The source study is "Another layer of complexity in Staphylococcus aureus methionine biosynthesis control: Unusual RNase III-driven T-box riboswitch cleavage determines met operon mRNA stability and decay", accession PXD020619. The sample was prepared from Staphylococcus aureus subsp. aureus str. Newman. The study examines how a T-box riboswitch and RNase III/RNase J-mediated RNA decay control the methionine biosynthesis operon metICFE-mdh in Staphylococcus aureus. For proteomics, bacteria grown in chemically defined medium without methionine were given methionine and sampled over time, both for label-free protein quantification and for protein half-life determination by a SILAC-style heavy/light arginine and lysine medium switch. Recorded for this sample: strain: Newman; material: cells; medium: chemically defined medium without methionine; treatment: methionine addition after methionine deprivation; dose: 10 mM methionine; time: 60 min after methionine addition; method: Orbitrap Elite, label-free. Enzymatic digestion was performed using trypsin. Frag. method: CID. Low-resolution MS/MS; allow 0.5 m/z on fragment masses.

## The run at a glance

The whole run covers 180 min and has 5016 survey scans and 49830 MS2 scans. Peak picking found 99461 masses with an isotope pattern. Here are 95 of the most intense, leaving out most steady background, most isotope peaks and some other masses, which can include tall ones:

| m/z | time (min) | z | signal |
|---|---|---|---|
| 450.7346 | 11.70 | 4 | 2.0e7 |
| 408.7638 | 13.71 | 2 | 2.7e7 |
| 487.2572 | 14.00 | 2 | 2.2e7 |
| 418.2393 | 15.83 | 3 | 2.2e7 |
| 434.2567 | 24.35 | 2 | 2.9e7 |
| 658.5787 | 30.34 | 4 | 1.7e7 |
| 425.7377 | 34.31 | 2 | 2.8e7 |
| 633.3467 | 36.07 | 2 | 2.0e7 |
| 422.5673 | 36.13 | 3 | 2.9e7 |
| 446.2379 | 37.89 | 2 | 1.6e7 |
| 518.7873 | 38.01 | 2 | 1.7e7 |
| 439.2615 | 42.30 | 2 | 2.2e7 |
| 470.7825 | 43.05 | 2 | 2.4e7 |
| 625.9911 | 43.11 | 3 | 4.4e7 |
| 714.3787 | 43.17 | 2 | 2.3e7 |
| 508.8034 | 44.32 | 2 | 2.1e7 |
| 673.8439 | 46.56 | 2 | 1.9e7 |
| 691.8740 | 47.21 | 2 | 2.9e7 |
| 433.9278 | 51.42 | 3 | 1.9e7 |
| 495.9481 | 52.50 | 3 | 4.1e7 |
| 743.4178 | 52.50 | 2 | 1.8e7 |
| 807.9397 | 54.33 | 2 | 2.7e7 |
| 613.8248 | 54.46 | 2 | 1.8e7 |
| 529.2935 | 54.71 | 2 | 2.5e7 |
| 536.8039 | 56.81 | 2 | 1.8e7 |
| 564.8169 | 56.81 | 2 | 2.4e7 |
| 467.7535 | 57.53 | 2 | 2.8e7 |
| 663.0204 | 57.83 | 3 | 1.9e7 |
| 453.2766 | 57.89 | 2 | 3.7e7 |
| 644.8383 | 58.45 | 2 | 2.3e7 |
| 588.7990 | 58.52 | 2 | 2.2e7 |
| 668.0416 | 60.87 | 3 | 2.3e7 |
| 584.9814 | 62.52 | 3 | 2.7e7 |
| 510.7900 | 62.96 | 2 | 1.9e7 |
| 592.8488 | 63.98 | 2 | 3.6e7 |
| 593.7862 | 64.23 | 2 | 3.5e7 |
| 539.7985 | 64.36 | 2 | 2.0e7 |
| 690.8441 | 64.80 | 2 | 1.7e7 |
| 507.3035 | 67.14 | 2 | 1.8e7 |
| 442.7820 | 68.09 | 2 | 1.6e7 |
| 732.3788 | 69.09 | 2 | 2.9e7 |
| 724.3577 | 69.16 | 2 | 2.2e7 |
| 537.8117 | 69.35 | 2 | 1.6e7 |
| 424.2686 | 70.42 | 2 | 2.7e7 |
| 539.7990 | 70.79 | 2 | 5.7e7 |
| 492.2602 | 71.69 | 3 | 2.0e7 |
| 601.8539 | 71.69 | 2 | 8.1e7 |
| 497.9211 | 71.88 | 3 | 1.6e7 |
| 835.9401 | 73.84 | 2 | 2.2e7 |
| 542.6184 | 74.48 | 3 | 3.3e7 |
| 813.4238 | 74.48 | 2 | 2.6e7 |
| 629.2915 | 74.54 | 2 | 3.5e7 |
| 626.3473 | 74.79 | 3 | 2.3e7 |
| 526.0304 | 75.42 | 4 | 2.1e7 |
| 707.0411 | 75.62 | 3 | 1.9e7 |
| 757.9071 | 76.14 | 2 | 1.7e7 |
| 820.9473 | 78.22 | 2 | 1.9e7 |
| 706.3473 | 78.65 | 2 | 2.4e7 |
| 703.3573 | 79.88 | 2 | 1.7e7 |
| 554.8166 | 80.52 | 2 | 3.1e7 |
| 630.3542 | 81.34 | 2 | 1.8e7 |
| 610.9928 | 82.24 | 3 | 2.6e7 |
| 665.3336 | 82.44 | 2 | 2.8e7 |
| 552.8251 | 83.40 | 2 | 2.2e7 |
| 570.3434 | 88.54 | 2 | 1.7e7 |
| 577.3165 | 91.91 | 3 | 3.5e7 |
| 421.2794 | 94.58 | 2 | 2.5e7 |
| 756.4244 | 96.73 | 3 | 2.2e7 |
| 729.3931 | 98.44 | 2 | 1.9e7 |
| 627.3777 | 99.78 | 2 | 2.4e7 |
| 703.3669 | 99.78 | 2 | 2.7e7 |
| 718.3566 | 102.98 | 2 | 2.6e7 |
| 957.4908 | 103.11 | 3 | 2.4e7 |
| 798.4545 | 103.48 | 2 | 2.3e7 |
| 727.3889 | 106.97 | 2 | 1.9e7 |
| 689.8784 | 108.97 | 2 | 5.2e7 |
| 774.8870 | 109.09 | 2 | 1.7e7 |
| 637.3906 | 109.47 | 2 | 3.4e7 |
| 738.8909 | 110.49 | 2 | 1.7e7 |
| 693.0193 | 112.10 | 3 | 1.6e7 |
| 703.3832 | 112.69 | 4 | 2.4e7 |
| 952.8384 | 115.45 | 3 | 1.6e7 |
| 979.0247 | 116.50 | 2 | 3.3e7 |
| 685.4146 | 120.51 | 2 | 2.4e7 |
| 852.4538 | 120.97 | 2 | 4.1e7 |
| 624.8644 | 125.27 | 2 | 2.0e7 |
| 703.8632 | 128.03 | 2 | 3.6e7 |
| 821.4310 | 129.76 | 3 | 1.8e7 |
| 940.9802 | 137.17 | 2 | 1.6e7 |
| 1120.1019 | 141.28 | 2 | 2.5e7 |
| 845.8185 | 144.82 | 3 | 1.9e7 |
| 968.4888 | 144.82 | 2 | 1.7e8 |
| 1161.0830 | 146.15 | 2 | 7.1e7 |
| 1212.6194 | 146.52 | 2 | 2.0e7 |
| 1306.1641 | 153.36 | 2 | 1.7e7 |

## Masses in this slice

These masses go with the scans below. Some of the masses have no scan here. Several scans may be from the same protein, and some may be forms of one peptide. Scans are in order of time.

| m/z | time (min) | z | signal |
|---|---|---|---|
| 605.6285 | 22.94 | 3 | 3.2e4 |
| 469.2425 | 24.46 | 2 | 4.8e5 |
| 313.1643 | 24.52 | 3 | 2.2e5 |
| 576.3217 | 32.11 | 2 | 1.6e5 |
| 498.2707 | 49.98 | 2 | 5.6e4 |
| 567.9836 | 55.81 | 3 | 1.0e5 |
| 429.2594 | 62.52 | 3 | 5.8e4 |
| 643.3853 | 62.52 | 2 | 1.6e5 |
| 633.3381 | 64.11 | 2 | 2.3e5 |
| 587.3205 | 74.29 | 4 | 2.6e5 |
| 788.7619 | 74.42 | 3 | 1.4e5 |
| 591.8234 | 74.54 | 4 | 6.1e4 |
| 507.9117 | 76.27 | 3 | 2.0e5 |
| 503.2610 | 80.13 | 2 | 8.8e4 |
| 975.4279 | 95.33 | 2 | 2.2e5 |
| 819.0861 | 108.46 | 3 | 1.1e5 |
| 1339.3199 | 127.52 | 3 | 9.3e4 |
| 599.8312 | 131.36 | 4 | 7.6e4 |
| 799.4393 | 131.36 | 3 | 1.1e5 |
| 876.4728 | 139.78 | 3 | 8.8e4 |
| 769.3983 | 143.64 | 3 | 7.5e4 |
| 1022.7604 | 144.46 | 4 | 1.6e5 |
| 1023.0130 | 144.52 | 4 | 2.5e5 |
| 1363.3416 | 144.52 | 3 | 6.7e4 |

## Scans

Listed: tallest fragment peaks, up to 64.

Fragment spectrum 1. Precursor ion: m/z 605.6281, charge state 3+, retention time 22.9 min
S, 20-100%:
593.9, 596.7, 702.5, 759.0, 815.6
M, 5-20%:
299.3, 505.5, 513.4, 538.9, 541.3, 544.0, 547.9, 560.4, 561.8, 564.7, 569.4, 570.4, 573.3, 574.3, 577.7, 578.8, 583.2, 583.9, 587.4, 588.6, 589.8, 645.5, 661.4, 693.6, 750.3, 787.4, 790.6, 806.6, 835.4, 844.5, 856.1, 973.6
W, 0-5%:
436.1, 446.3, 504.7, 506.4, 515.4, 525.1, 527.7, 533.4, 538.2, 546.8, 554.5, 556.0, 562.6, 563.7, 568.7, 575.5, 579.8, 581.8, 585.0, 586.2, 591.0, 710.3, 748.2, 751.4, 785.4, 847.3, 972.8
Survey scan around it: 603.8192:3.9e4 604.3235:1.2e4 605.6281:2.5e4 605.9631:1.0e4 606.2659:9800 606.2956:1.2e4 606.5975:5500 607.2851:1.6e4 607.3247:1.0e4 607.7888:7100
Marked peaks: 299.3 = b(3), 513.4 = b(9)²⁺, 533.4 = y(5), 577.7 = b(10)²⁺, 661.4 = y(6), 702.5 = y(12)²⁺, 750.3 = b(13)²⁺ or y(13)-H2O²⁺, 759.0 = y(13)²⁺, 790.6 = y(7), 806.6 = y(14)-H2O²⁺, 815.6 = y(14)²⁺
Ranking: {"NALLNHM[Oxidation]NTEQSEAVK": "99%"}

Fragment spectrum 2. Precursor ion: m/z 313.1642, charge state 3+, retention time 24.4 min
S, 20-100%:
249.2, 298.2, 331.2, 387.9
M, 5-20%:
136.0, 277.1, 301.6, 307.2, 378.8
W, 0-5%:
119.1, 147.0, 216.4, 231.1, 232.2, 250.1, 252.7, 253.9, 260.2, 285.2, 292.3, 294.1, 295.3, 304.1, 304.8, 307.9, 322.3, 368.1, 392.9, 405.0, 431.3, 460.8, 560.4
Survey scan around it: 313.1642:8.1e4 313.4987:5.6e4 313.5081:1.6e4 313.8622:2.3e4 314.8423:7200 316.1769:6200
Marked peaks: 136.0 = imm(Y), 147.0 = y(1), 249.2 = a(2), 277.1 = b(2), 294.1 = y(2), 307.2 = parent-H2O³⁺, 331.2 = y(5)²⁺, 378.8 = y(6)-H2O²⁺, 387.9 = y(6)²⁺, 431.3 = y(3), 560.4 = y(4)
Ranking: {"YLTEHFK": "99%"}

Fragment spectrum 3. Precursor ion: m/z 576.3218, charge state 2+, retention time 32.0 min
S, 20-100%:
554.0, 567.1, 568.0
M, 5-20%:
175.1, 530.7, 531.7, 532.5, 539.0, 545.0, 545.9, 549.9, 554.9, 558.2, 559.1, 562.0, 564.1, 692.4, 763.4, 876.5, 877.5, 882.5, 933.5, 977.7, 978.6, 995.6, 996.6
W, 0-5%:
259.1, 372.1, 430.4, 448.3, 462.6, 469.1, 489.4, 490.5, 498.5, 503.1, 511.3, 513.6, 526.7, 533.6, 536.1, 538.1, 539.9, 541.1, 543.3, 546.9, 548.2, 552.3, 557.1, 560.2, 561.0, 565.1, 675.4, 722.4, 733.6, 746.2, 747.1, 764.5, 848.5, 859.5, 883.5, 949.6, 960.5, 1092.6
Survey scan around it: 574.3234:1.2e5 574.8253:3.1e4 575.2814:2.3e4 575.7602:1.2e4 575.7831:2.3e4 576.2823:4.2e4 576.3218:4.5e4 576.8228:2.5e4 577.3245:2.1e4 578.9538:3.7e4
Marked peaks: 175.1 = y(1), 259.1 = y(2)-NH3, 567.1 = parent-H2O²⁺, 675.4 = b(5)-NH3, 692.4 = b(5), 722.4 = y(6), 763.4 = b(6), 764.5 = b(6)+i, 848.5 = a(7), 859.5 = b(7)-NH3, 876.5 = b(7), 877.5 = b(7)+i, 882.5 = y(7), 883.5 = y(7)+i, 949.6 = a(8), 960.5 = b(8)-NH3, 977.7 = b(8), 995.6 = y(8), 996.6 = y(8)+i
Ranking: {"RIC[Carbamidomethyl]YVAITR": "99%"}

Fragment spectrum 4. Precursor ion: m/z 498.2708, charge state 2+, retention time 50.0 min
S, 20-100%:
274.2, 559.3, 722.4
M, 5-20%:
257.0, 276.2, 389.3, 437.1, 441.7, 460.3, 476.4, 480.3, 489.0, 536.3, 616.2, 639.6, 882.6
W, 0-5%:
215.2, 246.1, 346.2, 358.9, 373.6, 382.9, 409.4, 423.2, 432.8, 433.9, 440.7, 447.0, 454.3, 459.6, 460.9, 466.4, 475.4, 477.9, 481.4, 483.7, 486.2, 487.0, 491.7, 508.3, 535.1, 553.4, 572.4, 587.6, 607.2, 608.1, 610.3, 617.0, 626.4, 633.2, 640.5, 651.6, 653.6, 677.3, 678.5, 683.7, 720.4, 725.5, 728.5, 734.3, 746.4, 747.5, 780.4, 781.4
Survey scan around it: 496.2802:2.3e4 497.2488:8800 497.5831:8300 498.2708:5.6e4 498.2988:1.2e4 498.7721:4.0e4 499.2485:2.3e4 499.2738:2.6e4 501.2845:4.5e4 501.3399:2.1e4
Relative to scan 3, the neutral mass is about 156.10 Da lighter. The peaks in common include scan 3's y(6) and y(7). Moved by the same mass: scan 3's b(5) to 536.3 (b(4) here), b(7) to 720.4 (b(6) here).
Marked peaks: 246.1 = a(2), 274.2 = b(2), 276.2 = y(2), 389.3 = y(3), 437.1 = b(3), 441.7 = y(7)²⁺, 460.3 = y(4), 489.0 = parent-H2O²⁺, 536.3 = b(4), 559.3 = y(5), 720.4 = b(6), 722.4 = y(6), 882.6 = y(7)
Ranking: {"IC[Carbamidomethyl]YVAITR": "99%"}

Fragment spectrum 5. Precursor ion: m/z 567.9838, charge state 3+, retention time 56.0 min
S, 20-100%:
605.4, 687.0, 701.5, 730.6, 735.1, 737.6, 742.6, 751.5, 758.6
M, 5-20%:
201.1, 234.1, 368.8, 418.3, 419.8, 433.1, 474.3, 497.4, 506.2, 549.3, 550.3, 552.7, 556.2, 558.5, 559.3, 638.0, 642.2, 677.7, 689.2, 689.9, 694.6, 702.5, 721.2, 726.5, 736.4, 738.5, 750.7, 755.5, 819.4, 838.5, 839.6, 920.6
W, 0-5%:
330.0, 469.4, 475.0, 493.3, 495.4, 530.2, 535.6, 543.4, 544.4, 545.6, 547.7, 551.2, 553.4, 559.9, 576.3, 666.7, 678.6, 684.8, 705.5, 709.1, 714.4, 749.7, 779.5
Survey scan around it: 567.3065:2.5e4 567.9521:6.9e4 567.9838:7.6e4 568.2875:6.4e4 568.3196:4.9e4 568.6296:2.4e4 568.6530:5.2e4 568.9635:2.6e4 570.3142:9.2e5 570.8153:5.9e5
Marked peaks: 234.1 = y(2), 474.3 = y(8)²⁺, 506.2 = y(13)³⁺, 543.4 = b(5), 576.3 = y(5), 638.0 = y(11)²⁺, 735.1 = b(13)²⁺, 755.5 = b(7), 758.6 = y(13)²⁺, 819.4 = y(7)
Ranking: {"SVIKDVLKNENIDSK": "99%"}

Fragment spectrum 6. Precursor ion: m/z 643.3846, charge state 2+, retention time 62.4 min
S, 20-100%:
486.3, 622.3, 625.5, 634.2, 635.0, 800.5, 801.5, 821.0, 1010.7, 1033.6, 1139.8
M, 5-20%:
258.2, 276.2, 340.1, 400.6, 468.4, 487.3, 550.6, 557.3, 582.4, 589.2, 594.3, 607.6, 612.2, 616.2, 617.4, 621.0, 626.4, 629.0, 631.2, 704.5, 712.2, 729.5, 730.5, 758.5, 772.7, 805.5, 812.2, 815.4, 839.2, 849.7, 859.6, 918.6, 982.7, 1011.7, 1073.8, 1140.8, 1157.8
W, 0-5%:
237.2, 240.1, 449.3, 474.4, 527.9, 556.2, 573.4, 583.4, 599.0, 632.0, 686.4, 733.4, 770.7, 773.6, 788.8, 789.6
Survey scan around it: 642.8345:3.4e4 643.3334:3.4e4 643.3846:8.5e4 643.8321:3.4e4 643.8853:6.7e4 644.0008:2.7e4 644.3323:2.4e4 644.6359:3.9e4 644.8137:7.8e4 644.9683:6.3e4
Marked peaks: 258.2 = y(2)-H2O, 276.2 = y(2), 468.4 = y(4)-H2O, 486.3 = y(4), 487.3 = y(4)+i, 557.3 = y(5), 582.4 = b(5), 583.4 = b(5)+i, 634.2 = parent-H2O²⁺, 686.4 = y(6)-H2O, 704.5 = y(6), 729.5 = b(6), 730.5 = b(6)+i, 800.5 = b(7), 801.5 = b(7)+i, 1010.7 = b(9), 1011.7 = b(9)+i, 1139.8 = b(10), 1140.8 = b(10)+i
Ranking: {"RLLAQFAPIEK": "99%"}

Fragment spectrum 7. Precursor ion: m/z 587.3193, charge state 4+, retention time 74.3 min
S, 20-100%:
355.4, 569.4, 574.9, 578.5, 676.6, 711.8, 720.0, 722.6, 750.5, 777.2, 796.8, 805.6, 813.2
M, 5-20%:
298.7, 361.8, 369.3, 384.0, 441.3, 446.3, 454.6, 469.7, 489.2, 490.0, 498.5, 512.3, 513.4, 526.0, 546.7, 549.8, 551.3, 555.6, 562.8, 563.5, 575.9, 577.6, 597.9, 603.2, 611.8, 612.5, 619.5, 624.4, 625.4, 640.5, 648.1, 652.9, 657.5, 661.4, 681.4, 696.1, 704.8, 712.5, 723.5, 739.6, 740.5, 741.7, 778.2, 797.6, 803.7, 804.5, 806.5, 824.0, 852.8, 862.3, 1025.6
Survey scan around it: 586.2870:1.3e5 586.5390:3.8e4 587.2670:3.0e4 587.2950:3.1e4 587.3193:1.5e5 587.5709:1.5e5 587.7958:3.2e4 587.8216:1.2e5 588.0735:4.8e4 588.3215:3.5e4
Marked peaks: none made
Ranking: no reliable match

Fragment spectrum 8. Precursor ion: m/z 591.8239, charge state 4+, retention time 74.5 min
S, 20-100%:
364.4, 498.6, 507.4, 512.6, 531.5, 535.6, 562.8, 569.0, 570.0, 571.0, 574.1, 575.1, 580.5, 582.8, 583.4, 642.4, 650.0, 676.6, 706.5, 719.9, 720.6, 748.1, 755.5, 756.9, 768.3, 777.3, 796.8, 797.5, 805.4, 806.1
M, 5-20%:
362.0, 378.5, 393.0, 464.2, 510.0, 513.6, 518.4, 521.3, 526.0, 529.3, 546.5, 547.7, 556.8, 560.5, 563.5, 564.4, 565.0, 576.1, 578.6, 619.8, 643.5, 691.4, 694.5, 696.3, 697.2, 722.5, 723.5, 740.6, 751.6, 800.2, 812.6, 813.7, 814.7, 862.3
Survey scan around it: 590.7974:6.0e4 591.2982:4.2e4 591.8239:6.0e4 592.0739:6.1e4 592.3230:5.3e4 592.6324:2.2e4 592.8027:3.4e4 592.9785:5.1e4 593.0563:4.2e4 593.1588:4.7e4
Marked peaks: 378.5 = b(7)²⁺, 507.4 = b(10)²⁺, 529.3 = b(5), 642.4 = b(6), 643.5 = b(6)+i, 676.6 = y(13)²⁺, 719.9 = y(14)²⁺, 722.5 = y(6), 755.5 = b(7), 777.3 = y(15)²⁺, 805.4 = y(16)²⁺, 812.6 = b(8)
Ranking: {"M[Oxidation]KPVGLIGNSGGIVSSEPLSHLR": "99%"}

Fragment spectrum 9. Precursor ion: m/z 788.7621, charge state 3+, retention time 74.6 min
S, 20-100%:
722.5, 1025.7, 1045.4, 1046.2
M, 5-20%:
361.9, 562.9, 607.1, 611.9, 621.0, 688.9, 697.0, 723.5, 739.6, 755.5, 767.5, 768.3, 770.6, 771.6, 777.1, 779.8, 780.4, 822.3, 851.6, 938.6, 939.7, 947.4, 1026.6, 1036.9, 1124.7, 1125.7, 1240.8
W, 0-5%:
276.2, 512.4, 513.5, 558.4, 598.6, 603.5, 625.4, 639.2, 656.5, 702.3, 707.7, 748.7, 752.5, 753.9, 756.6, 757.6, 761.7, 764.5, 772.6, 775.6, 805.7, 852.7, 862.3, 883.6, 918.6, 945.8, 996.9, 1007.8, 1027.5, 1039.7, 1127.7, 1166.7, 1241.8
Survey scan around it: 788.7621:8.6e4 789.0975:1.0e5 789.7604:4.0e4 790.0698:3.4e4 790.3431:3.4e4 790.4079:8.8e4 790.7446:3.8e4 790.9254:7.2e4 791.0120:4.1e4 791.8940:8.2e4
Same neutral mass as scan 8, at another charge and at about the same time. Shared peaks include that scan's b(7), y(6), y(15)²⁺ and y(16)²⁺.
Marked peaks: 276.2 = b(2), 562.9 = y(10)²⁺, 621.0 = b(13)²⁺, 722.5 = y(6), 723.5 = y(6)+i, 755.5 = b(7), 756.6 = b(7)+i, 777.1 = y(15)²⁺, 805.7 = y(16)²⁺, 851.6 = y(7), 852.7 = y(7)+i, 938.6 = y(8), 939.7 = y(8)+i, 1025.7 = y(9), 1026.6 = y(9)+i, 1036.9 = y(21)-NH3²⁺, 1045.4 = y(21)²⁺, 1124.7 = y(10), 1125.7 = y(10)+i, 1127.7 = b(12), 1240.8 = b(13), 1241.8 = b(13)+i
Ranking: {"M[Oxidation]KPVGLIGNSGGIVSSEPLSHLR": "99%"}

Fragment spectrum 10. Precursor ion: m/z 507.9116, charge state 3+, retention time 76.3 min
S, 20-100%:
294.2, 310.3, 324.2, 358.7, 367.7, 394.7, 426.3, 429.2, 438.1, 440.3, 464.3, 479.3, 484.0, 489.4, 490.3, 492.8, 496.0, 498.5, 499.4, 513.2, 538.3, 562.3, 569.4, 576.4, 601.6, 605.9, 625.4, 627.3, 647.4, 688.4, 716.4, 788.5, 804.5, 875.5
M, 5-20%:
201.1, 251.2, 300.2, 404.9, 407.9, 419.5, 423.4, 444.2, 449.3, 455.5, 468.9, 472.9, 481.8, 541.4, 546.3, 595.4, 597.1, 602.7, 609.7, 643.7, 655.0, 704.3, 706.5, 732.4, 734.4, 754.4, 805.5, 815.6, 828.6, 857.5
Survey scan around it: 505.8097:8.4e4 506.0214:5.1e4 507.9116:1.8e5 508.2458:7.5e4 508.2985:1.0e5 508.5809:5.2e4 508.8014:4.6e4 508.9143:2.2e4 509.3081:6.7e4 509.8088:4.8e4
Marked peaks: 251.2 = b(2), 294.2 = y(2), 324.2 = b(6)²⁺, 367.7 = b(7)²⁺, 394.7 = y(6)²⁺, 438.1 = y(7)²⁺, 440.3 = b(8)-H2O²⁺, 449.3 = b(8)²⁺, 479.3 = b(4), 484.0 = b(9)-H2O²⁺, 492.8 = b(9)²⁺, 538.3 = y(4), 541.4 = b(10)-H2O²⁺, 576.4 = b(5), 625.4 = y(5), 647.4 = b(6), 688.4 = b(12)²⁺, 734.4 = b(7), 788.5 = y(6), 875.5 = y(7)
Ranking: {"LHLDPASYSDEFK": "99%"}

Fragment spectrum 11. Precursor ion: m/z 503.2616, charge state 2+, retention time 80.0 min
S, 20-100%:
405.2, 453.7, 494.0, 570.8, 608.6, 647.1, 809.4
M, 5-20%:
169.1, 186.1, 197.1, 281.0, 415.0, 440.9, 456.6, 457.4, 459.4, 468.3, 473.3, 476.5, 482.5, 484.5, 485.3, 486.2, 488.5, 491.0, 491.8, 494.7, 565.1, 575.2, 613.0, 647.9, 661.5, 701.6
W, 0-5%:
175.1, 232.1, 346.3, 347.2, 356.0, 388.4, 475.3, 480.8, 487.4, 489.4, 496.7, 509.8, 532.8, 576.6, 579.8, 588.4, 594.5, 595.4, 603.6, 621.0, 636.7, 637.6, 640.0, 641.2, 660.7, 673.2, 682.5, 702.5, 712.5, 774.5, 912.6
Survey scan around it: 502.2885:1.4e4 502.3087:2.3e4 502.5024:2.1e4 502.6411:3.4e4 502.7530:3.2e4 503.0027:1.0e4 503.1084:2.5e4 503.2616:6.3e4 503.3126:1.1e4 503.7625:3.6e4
Marked peaks: 169.1 = a(2), 175.1 = y(1), 197.1 = b(2), 232.1 = y(2), 405.2 = y(7)²⁺, 453.7 = y(8)²⁺, 774.5 = b(7), 809.4 = y(7)
Ranking: {"VPPFAFN[Deamidated]GR": "98%"}

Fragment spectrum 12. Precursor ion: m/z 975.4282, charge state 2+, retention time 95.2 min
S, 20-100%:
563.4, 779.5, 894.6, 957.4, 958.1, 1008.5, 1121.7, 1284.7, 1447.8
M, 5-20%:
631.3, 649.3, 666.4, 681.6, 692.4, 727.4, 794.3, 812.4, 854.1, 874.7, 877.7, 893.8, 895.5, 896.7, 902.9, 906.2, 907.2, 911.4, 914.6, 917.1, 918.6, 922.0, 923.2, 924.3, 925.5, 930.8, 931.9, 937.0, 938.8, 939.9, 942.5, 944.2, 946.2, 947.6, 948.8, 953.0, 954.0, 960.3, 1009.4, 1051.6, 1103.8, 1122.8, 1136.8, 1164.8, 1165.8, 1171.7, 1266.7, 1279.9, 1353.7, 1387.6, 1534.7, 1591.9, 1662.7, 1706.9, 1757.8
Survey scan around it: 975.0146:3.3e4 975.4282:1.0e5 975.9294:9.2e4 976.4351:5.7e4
Marked peaks: 563.4 = y(4), 649.3 = b(6)-NH3, 666.4 = b(6), 692.4 = y(5), 779.5 = y(6), 812.4 = b(7)-NH3, 854.1 = y(14)²⁺, 894.6 = y(7), 895.5 = y(7)+i, 918.6 = y(15)²⁺, 925.5 = b(8)-NH3, 942.5 = b(8), 1008.5 = y(8), 1009.4 = y(8)+i, 1121.7 = y(9), 1122.8 = y(9)+i, 1171.7 = b(10), 1266.7 = y(10)-H2O, 1284.7 = y(10), 1387.6 = b(12), 1447.8 = y(11), 1534.7 = b(13) or y(12), 1591.9 = y(13), 1662.7 = b(14), 1706.9 = y(14), 1757.8 = b(15)-H2O
Ranking: {"NEDGSYYLNDSEFQLR": "99%"}

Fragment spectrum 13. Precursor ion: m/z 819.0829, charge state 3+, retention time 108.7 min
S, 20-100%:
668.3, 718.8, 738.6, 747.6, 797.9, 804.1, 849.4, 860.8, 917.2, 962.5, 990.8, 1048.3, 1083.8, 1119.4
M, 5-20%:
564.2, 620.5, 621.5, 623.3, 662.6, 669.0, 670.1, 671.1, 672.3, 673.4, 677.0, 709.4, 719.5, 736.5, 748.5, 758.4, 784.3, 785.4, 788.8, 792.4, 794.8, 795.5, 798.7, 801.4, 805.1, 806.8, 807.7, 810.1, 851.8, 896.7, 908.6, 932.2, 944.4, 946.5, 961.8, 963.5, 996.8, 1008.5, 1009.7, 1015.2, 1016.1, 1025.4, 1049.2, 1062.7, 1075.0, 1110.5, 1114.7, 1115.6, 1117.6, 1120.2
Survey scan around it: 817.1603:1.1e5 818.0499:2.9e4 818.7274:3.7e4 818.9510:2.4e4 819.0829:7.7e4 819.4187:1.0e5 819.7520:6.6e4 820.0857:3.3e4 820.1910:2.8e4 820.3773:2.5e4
Marked peaks: 623.3 = b(6), 668.3 = y(12)²⁺, 718.8 = y(13)²⁺, 736.5 = b(7), 747.6 = y(14)²⁺, 804.1 = y(15)²⁺, 849.4 = b(8), 860.8 = y(16)²⁺, 917.2 = y(17)²⁺, 962.5 = b(9), 963.5 = b(9)+i, 990.8 = y(18)²⁺, 1048.3 = y(19)²⁺, 1083.8 = y(20)²⁺, 1119.4 = y(21)²⁺
Ranking: {"AM[Oxidation]AADFLILGTPNYHGSYSGILK": "99%"}

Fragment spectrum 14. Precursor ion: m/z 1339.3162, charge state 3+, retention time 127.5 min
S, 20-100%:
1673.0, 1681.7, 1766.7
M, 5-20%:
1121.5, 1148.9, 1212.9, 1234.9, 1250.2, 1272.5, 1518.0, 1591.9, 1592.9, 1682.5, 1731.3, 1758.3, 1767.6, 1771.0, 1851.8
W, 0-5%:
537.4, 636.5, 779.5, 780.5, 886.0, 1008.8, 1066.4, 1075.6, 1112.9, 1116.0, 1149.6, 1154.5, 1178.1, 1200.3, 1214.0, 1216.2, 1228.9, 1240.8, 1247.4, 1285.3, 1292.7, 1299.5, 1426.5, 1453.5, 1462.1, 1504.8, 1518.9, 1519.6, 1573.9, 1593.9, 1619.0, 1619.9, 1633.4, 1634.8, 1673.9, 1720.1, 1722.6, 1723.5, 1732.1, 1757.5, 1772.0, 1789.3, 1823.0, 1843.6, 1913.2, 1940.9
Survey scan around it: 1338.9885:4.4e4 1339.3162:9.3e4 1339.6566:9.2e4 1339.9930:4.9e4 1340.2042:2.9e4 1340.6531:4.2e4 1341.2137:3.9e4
Marked peaks: 537.4 = b(6)-H2O, 779.5 = y(6), 780.5 = y(6)+i, 1216.2 = y(32)³⁺, 1250.2 = y(21)²⁺, 1462.1 = y(25)²⁺, 1518.0 = b(15), 1591.9 = y(13), 1592.9 = y(13)+i, 1673.0 = y(29)-H2O²⁺, 1681.7 = y(29)²⁺, 1720.1 = b(17), 1722.6 = y(30)-H2O²⁺, 1731.3 = y(30)²⁺, 1766.7 = y(31)²⁺
Ranking: {"SLLGIAVPTQIATHDSDFAKN[Deamidated]EDGSYYLNDSEFQLR": "70%", "something unlisted": "30%"}

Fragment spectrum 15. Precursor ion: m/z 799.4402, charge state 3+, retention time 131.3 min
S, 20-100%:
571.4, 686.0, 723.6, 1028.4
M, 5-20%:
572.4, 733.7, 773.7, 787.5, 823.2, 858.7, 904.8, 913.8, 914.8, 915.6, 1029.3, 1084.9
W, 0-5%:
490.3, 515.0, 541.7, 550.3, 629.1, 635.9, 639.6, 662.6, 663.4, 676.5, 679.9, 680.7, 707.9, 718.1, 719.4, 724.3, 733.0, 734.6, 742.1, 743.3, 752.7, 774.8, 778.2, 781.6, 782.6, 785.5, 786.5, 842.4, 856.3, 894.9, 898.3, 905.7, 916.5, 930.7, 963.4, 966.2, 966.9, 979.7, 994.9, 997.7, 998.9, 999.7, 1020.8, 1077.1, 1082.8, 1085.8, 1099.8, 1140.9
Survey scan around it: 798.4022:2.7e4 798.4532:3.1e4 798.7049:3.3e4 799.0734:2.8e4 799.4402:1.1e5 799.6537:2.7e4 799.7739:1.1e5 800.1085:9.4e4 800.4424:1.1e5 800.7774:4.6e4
Marked peaks: 550.3 = b(5)-H2O, 571.4 = y(5), 572.4 = y(5)+i, 629.1 = b(11)²⁺, 639.6 = y(11)²⁺, 663.4 = b(6)-H2O, 723.6 = y(19)³⁺, 742.1 = b(13)²⁺, 773.7 = y(13)²⁺, 785.5 = y(7), 823.2 = y(14)²⁺, 858.7 = y(15)²⁺, 904.8 = b(16)-H2O²⁺, 913.8 = b(16)²⁺, 914.8 = y(16)²⁺ or y(8), 979.7 = y(17)²⁺, 1028.4 = y(18)²⁺, 1084.9 = y(19)²⁺, 1140.9 = y(10)
Ranking: {"EVLPEIAVMHHLIEVDPVLSR": "99%"}

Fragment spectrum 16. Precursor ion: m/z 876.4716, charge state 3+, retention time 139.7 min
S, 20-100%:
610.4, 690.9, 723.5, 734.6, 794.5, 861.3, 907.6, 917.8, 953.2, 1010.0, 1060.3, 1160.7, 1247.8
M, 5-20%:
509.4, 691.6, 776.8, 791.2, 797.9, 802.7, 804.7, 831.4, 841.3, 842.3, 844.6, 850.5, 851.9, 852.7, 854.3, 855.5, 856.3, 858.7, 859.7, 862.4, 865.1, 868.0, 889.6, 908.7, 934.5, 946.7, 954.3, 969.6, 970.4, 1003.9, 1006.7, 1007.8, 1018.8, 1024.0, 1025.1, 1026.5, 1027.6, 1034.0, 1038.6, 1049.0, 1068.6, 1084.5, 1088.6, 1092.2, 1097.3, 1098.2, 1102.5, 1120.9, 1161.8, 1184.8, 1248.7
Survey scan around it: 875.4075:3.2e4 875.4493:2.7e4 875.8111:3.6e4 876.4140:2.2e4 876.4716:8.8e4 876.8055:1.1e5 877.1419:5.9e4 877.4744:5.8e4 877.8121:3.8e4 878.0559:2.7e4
Marked peaks: 509.4 = y(4), 610.4 = y(5), 690.9 = y(12)²⁺, 723.5 = y(6), 734.6 = y(13)²⁺, 794.5 = y(7), 802.7 = b(14)-H2O²⁺, 861.3 = b(15)²⁺, 889.6 = y(8)-H2O, 907.6 = y(8), 908.7 = y(8)+i, 917.8 = b(16)²⁺, 946.7 = b(8), 953.2 = b(17)²⁺, 970.4 = y(17)²⁺, 1006.7 = y(9), 1027.6 = y(18)²⁺, 1060.3 = b(19)²⁺, 1084.5 = y(19)²⁺, 1120.9 = y(10), 1160.7 = b(10), 1161.8 = b(10)+i, 1247.8 = b(11)
Ranking: {"IAYLLDEKDVSPYNVLAITFTNK": "99%"}

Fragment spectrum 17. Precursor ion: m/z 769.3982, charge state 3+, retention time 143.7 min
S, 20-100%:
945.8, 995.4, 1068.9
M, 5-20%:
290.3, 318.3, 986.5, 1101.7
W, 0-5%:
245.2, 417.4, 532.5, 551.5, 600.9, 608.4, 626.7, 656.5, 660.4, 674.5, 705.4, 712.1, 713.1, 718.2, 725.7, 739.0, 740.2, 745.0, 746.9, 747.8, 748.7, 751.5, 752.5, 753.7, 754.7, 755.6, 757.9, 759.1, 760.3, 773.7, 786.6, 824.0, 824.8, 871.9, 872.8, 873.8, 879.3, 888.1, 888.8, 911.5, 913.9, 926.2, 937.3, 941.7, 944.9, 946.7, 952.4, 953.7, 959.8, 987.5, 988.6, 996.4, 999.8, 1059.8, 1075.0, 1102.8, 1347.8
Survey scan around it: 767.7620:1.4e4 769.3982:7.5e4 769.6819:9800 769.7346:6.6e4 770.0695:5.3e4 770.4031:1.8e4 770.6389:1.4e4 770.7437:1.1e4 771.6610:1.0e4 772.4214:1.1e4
Marked peaks: 290.3 = a(2), 318.3 = b(2), 551.5 = y(9)²⁺, 660.4 = b(5), 674.5 = y(11)²⁺, 773.7 = b(6), 786.6 = y(6), 824.0 = y(14)²⁺, 872.8 = b(7), 879.3 = y(15)-H2O²⁺, 888.1 = y(15)²⁺, 945.8 = y(16)²⁺, 995.4 = y(17)²⁺, 1068.9 = y(18)²⁺, 1101.7 = y(9), 1102.8 = y(9)+i
Ranking: {"[Carbamidomethyl]-LFVDQIVSFVNNSPYEHLK": "85%", "something unlisted": "15%"}

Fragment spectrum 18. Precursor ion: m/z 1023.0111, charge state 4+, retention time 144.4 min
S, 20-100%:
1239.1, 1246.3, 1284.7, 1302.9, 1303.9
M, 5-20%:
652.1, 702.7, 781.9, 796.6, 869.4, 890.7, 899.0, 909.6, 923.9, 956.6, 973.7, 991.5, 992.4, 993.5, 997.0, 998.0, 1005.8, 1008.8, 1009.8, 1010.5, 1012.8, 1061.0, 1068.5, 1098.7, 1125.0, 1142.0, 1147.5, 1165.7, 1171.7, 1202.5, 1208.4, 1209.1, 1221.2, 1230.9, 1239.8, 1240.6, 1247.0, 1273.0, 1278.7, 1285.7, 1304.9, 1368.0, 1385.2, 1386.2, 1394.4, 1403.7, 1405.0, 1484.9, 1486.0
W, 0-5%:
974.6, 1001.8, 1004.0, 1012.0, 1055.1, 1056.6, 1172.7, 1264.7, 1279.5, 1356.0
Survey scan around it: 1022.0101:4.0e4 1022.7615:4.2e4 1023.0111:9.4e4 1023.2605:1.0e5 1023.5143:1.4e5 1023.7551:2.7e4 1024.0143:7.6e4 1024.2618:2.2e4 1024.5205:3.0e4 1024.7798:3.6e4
Marked peaks: 652.1 = y(11)²⁺, 796.6 = b(7), 890.7 = y(7), 909.6 = b(8), 973.7 = y(26)³⁺, 1005.8 = y(8), 1012.8 = y(18)²⁺, 1056.6 = b(9), 1142.0 = y(30)³⁺, 1147.5 = b(20)²⁺, 1165.7 = y(31)³⁺, 1171.7 = b(10), 1172.7 = b(10)+i, 1221.2 = b(21)²⁺, 1239.1 = y(22)²⁺, 1246.3 = y(33)³⁺, 1284.7 = b(11) or y(34)³⁺, 1302.9 = y(11), 1303.9 = y(11)+i, 1356.0 = b(12), 1368.0 = y(24)²⁺, 1484.9 = b(13), 1486.0 = b(13)+i
Ranking: {"THDIEAEIFDLAEKPLN[Deamidated]QLDFSGTTPSIDEIKQNMK": "35%", "THDIEAEIFDLAEKPLNQ[Deamidated]LDFSGTTPSIDEIKQNMK": "20%", "THDIEAEIFDLAEKPLNQLDFSGTTPSIDEIKQNMK picked at isotope +1": "10%", "THDIEAEIFDLAEKPLNQLDFSGTTPSIDEIKQN[Deamidated]MK": "10%", "something unlisted": "25%"}

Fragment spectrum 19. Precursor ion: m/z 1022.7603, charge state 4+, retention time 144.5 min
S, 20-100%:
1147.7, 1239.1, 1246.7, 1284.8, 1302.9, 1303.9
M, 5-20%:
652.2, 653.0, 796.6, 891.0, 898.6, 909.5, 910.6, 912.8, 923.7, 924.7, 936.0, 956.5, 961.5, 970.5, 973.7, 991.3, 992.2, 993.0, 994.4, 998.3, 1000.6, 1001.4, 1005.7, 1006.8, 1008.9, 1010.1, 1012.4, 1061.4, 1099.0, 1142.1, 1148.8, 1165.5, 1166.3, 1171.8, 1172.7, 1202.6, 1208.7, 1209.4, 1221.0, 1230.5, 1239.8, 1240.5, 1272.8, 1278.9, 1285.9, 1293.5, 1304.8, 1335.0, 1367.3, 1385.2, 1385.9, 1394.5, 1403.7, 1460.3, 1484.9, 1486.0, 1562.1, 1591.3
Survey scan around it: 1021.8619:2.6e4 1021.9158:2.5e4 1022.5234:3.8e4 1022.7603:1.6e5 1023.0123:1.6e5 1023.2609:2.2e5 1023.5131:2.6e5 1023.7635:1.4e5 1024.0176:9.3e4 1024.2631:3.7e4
Marked peaks: 652.2 = y(11)²⁺, 796.6 = b(7), 898.6 = y(16)²⁺, 909.5 = b(8), 1005.7 = y(8), 1006.8 = y(8)+i, 1171.8 = b(10), 1172.7 = b(10)+i, 1221.0 = b(21)²⁺, 1239.1 = y(22)²⁺, 1284.8 = b(11), 1285.9 = b(11)+i, 1302.9 = y(11), 1303.9 = y(11)+i, 1367.3 = y(24)²⁺, 1385.9 = y(12)-H2O, 1403.7 = y(12), 1484.9 = b(13), 1562.1 = y(14)
Ranking: {"THDIEAEIFDLAEKPLNQLDFSGTTPSIDEIKQNMK": "95%"}

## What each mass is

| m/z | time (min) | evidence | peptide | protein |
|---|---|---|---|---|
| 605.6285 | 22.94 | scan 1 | NALLNHM[Oxidation]NTEQSEAVK | pcrA |
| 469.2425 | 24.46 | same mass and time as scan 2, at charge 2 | YLTEHFK | azo1 |
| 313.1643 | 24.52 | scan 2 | YLTEHFK | azo1 |
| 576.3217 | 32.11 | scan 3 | RIC[Carbamidomethyl]YVAITR | pcrA |
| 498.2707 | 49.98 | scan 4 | IC[Carbamidomethyl]YVAITR | pcrA |
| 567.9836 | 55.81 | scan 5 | SVIKDVLKNENIDSK | pcrA |
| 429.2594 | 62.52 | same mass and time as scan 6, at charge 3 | RLLAQFAPIEK | pcrA |
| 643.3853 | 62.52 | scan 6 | RLLAQFAPIEK | pcrA |
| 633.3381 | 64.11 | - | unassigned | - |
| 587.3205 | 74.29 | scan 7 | unassigned | - |
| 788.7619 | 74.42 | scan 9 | M[Oxidation]KPVGLIGNSGGIVSSEPLSHLR | azo1 |
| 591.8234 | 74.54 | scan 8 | M[Oxidation]KPVGLIGNSGGIVSSEPLSHLR | azo1 |
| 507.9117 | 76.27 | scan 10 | LHLDPASYSDEFK | Phage repressor (A0A0H3K9C9) |
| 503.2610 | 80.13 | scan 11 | VPPFAFN[Deamidated]GR | Phage repressor (A0A0H3K9C9) |
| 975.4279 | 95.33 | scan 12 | NEDGSYYLNDSEFQLR | azo1 |
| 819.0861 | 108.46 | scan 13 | AM[Oxidation]AADFLILGTPNYHGSYSGILK | azo1 |
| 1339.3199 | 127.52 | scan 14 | SLLGIAVPTQIATHDSDFAKN[Deamidated]EDGSYYLNDSEFQLR (uncertain) | azo1, if the peptide is right |
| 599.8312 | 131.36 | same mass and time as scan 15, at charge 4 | EVLPEIAVMHHLIEVDPVLSR | Uncharacterized protein (A0A0H3KH13) |
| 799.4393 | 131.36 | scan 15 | EVLPEIAVMHHLIEVDPVLSR | Uncharacterized protein (A0A0H3KH13) |
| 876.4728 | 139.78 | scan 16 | IAYLLDEKDVSPYNVLAITFTNK | pcrA |
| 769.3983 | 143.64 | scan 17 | [Carbamidomethyl]-LFVDQIVSFVNNSPYEHLK | azo1 |
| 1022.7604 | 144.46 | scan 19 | THDIEAEIFDLAEKPLNQLDFSGTTPSIDEIKQNMK | azo1 |
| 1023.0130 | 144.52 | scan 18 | THDIEAEIFDLAEKPLN[Deamidated]QLDFSGTTPSIDEIKQNMK (only a guess) | azo1, if the peptide is right |
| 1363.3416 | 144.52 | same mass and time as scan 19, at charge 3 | THDIEAEIFDLAEKPLNQLDFSGTTPSIDEIKQNMK | azo1 |

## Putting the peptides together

- Scans 1, 3, 4, 5, 6 and 16: 6 peptides of ATP-dependent DNA helicase PcrA (pcrA, P64318). These scans cover residues 2-17, 41-63, 119-133, 595-603 and 717-727 of its 730 residues.
- Scans 2, 8, 9, 12, 13, 17 and 19: 6 peptides of FMN-dependent NADPH-azoreductase (azo1, Q50H63). These scans cover residues 22-64, 70-92, 105-127, 152-167 and 170-188 of its 188 residues. Scans 14 and 18 may belong here too.
- Scans 10 and 11: 2 peptides of Phage repressor (NWMN_1812, A0A0H3K9C9). These scans cover residues 102-110 and 174-186 of its 212 residues.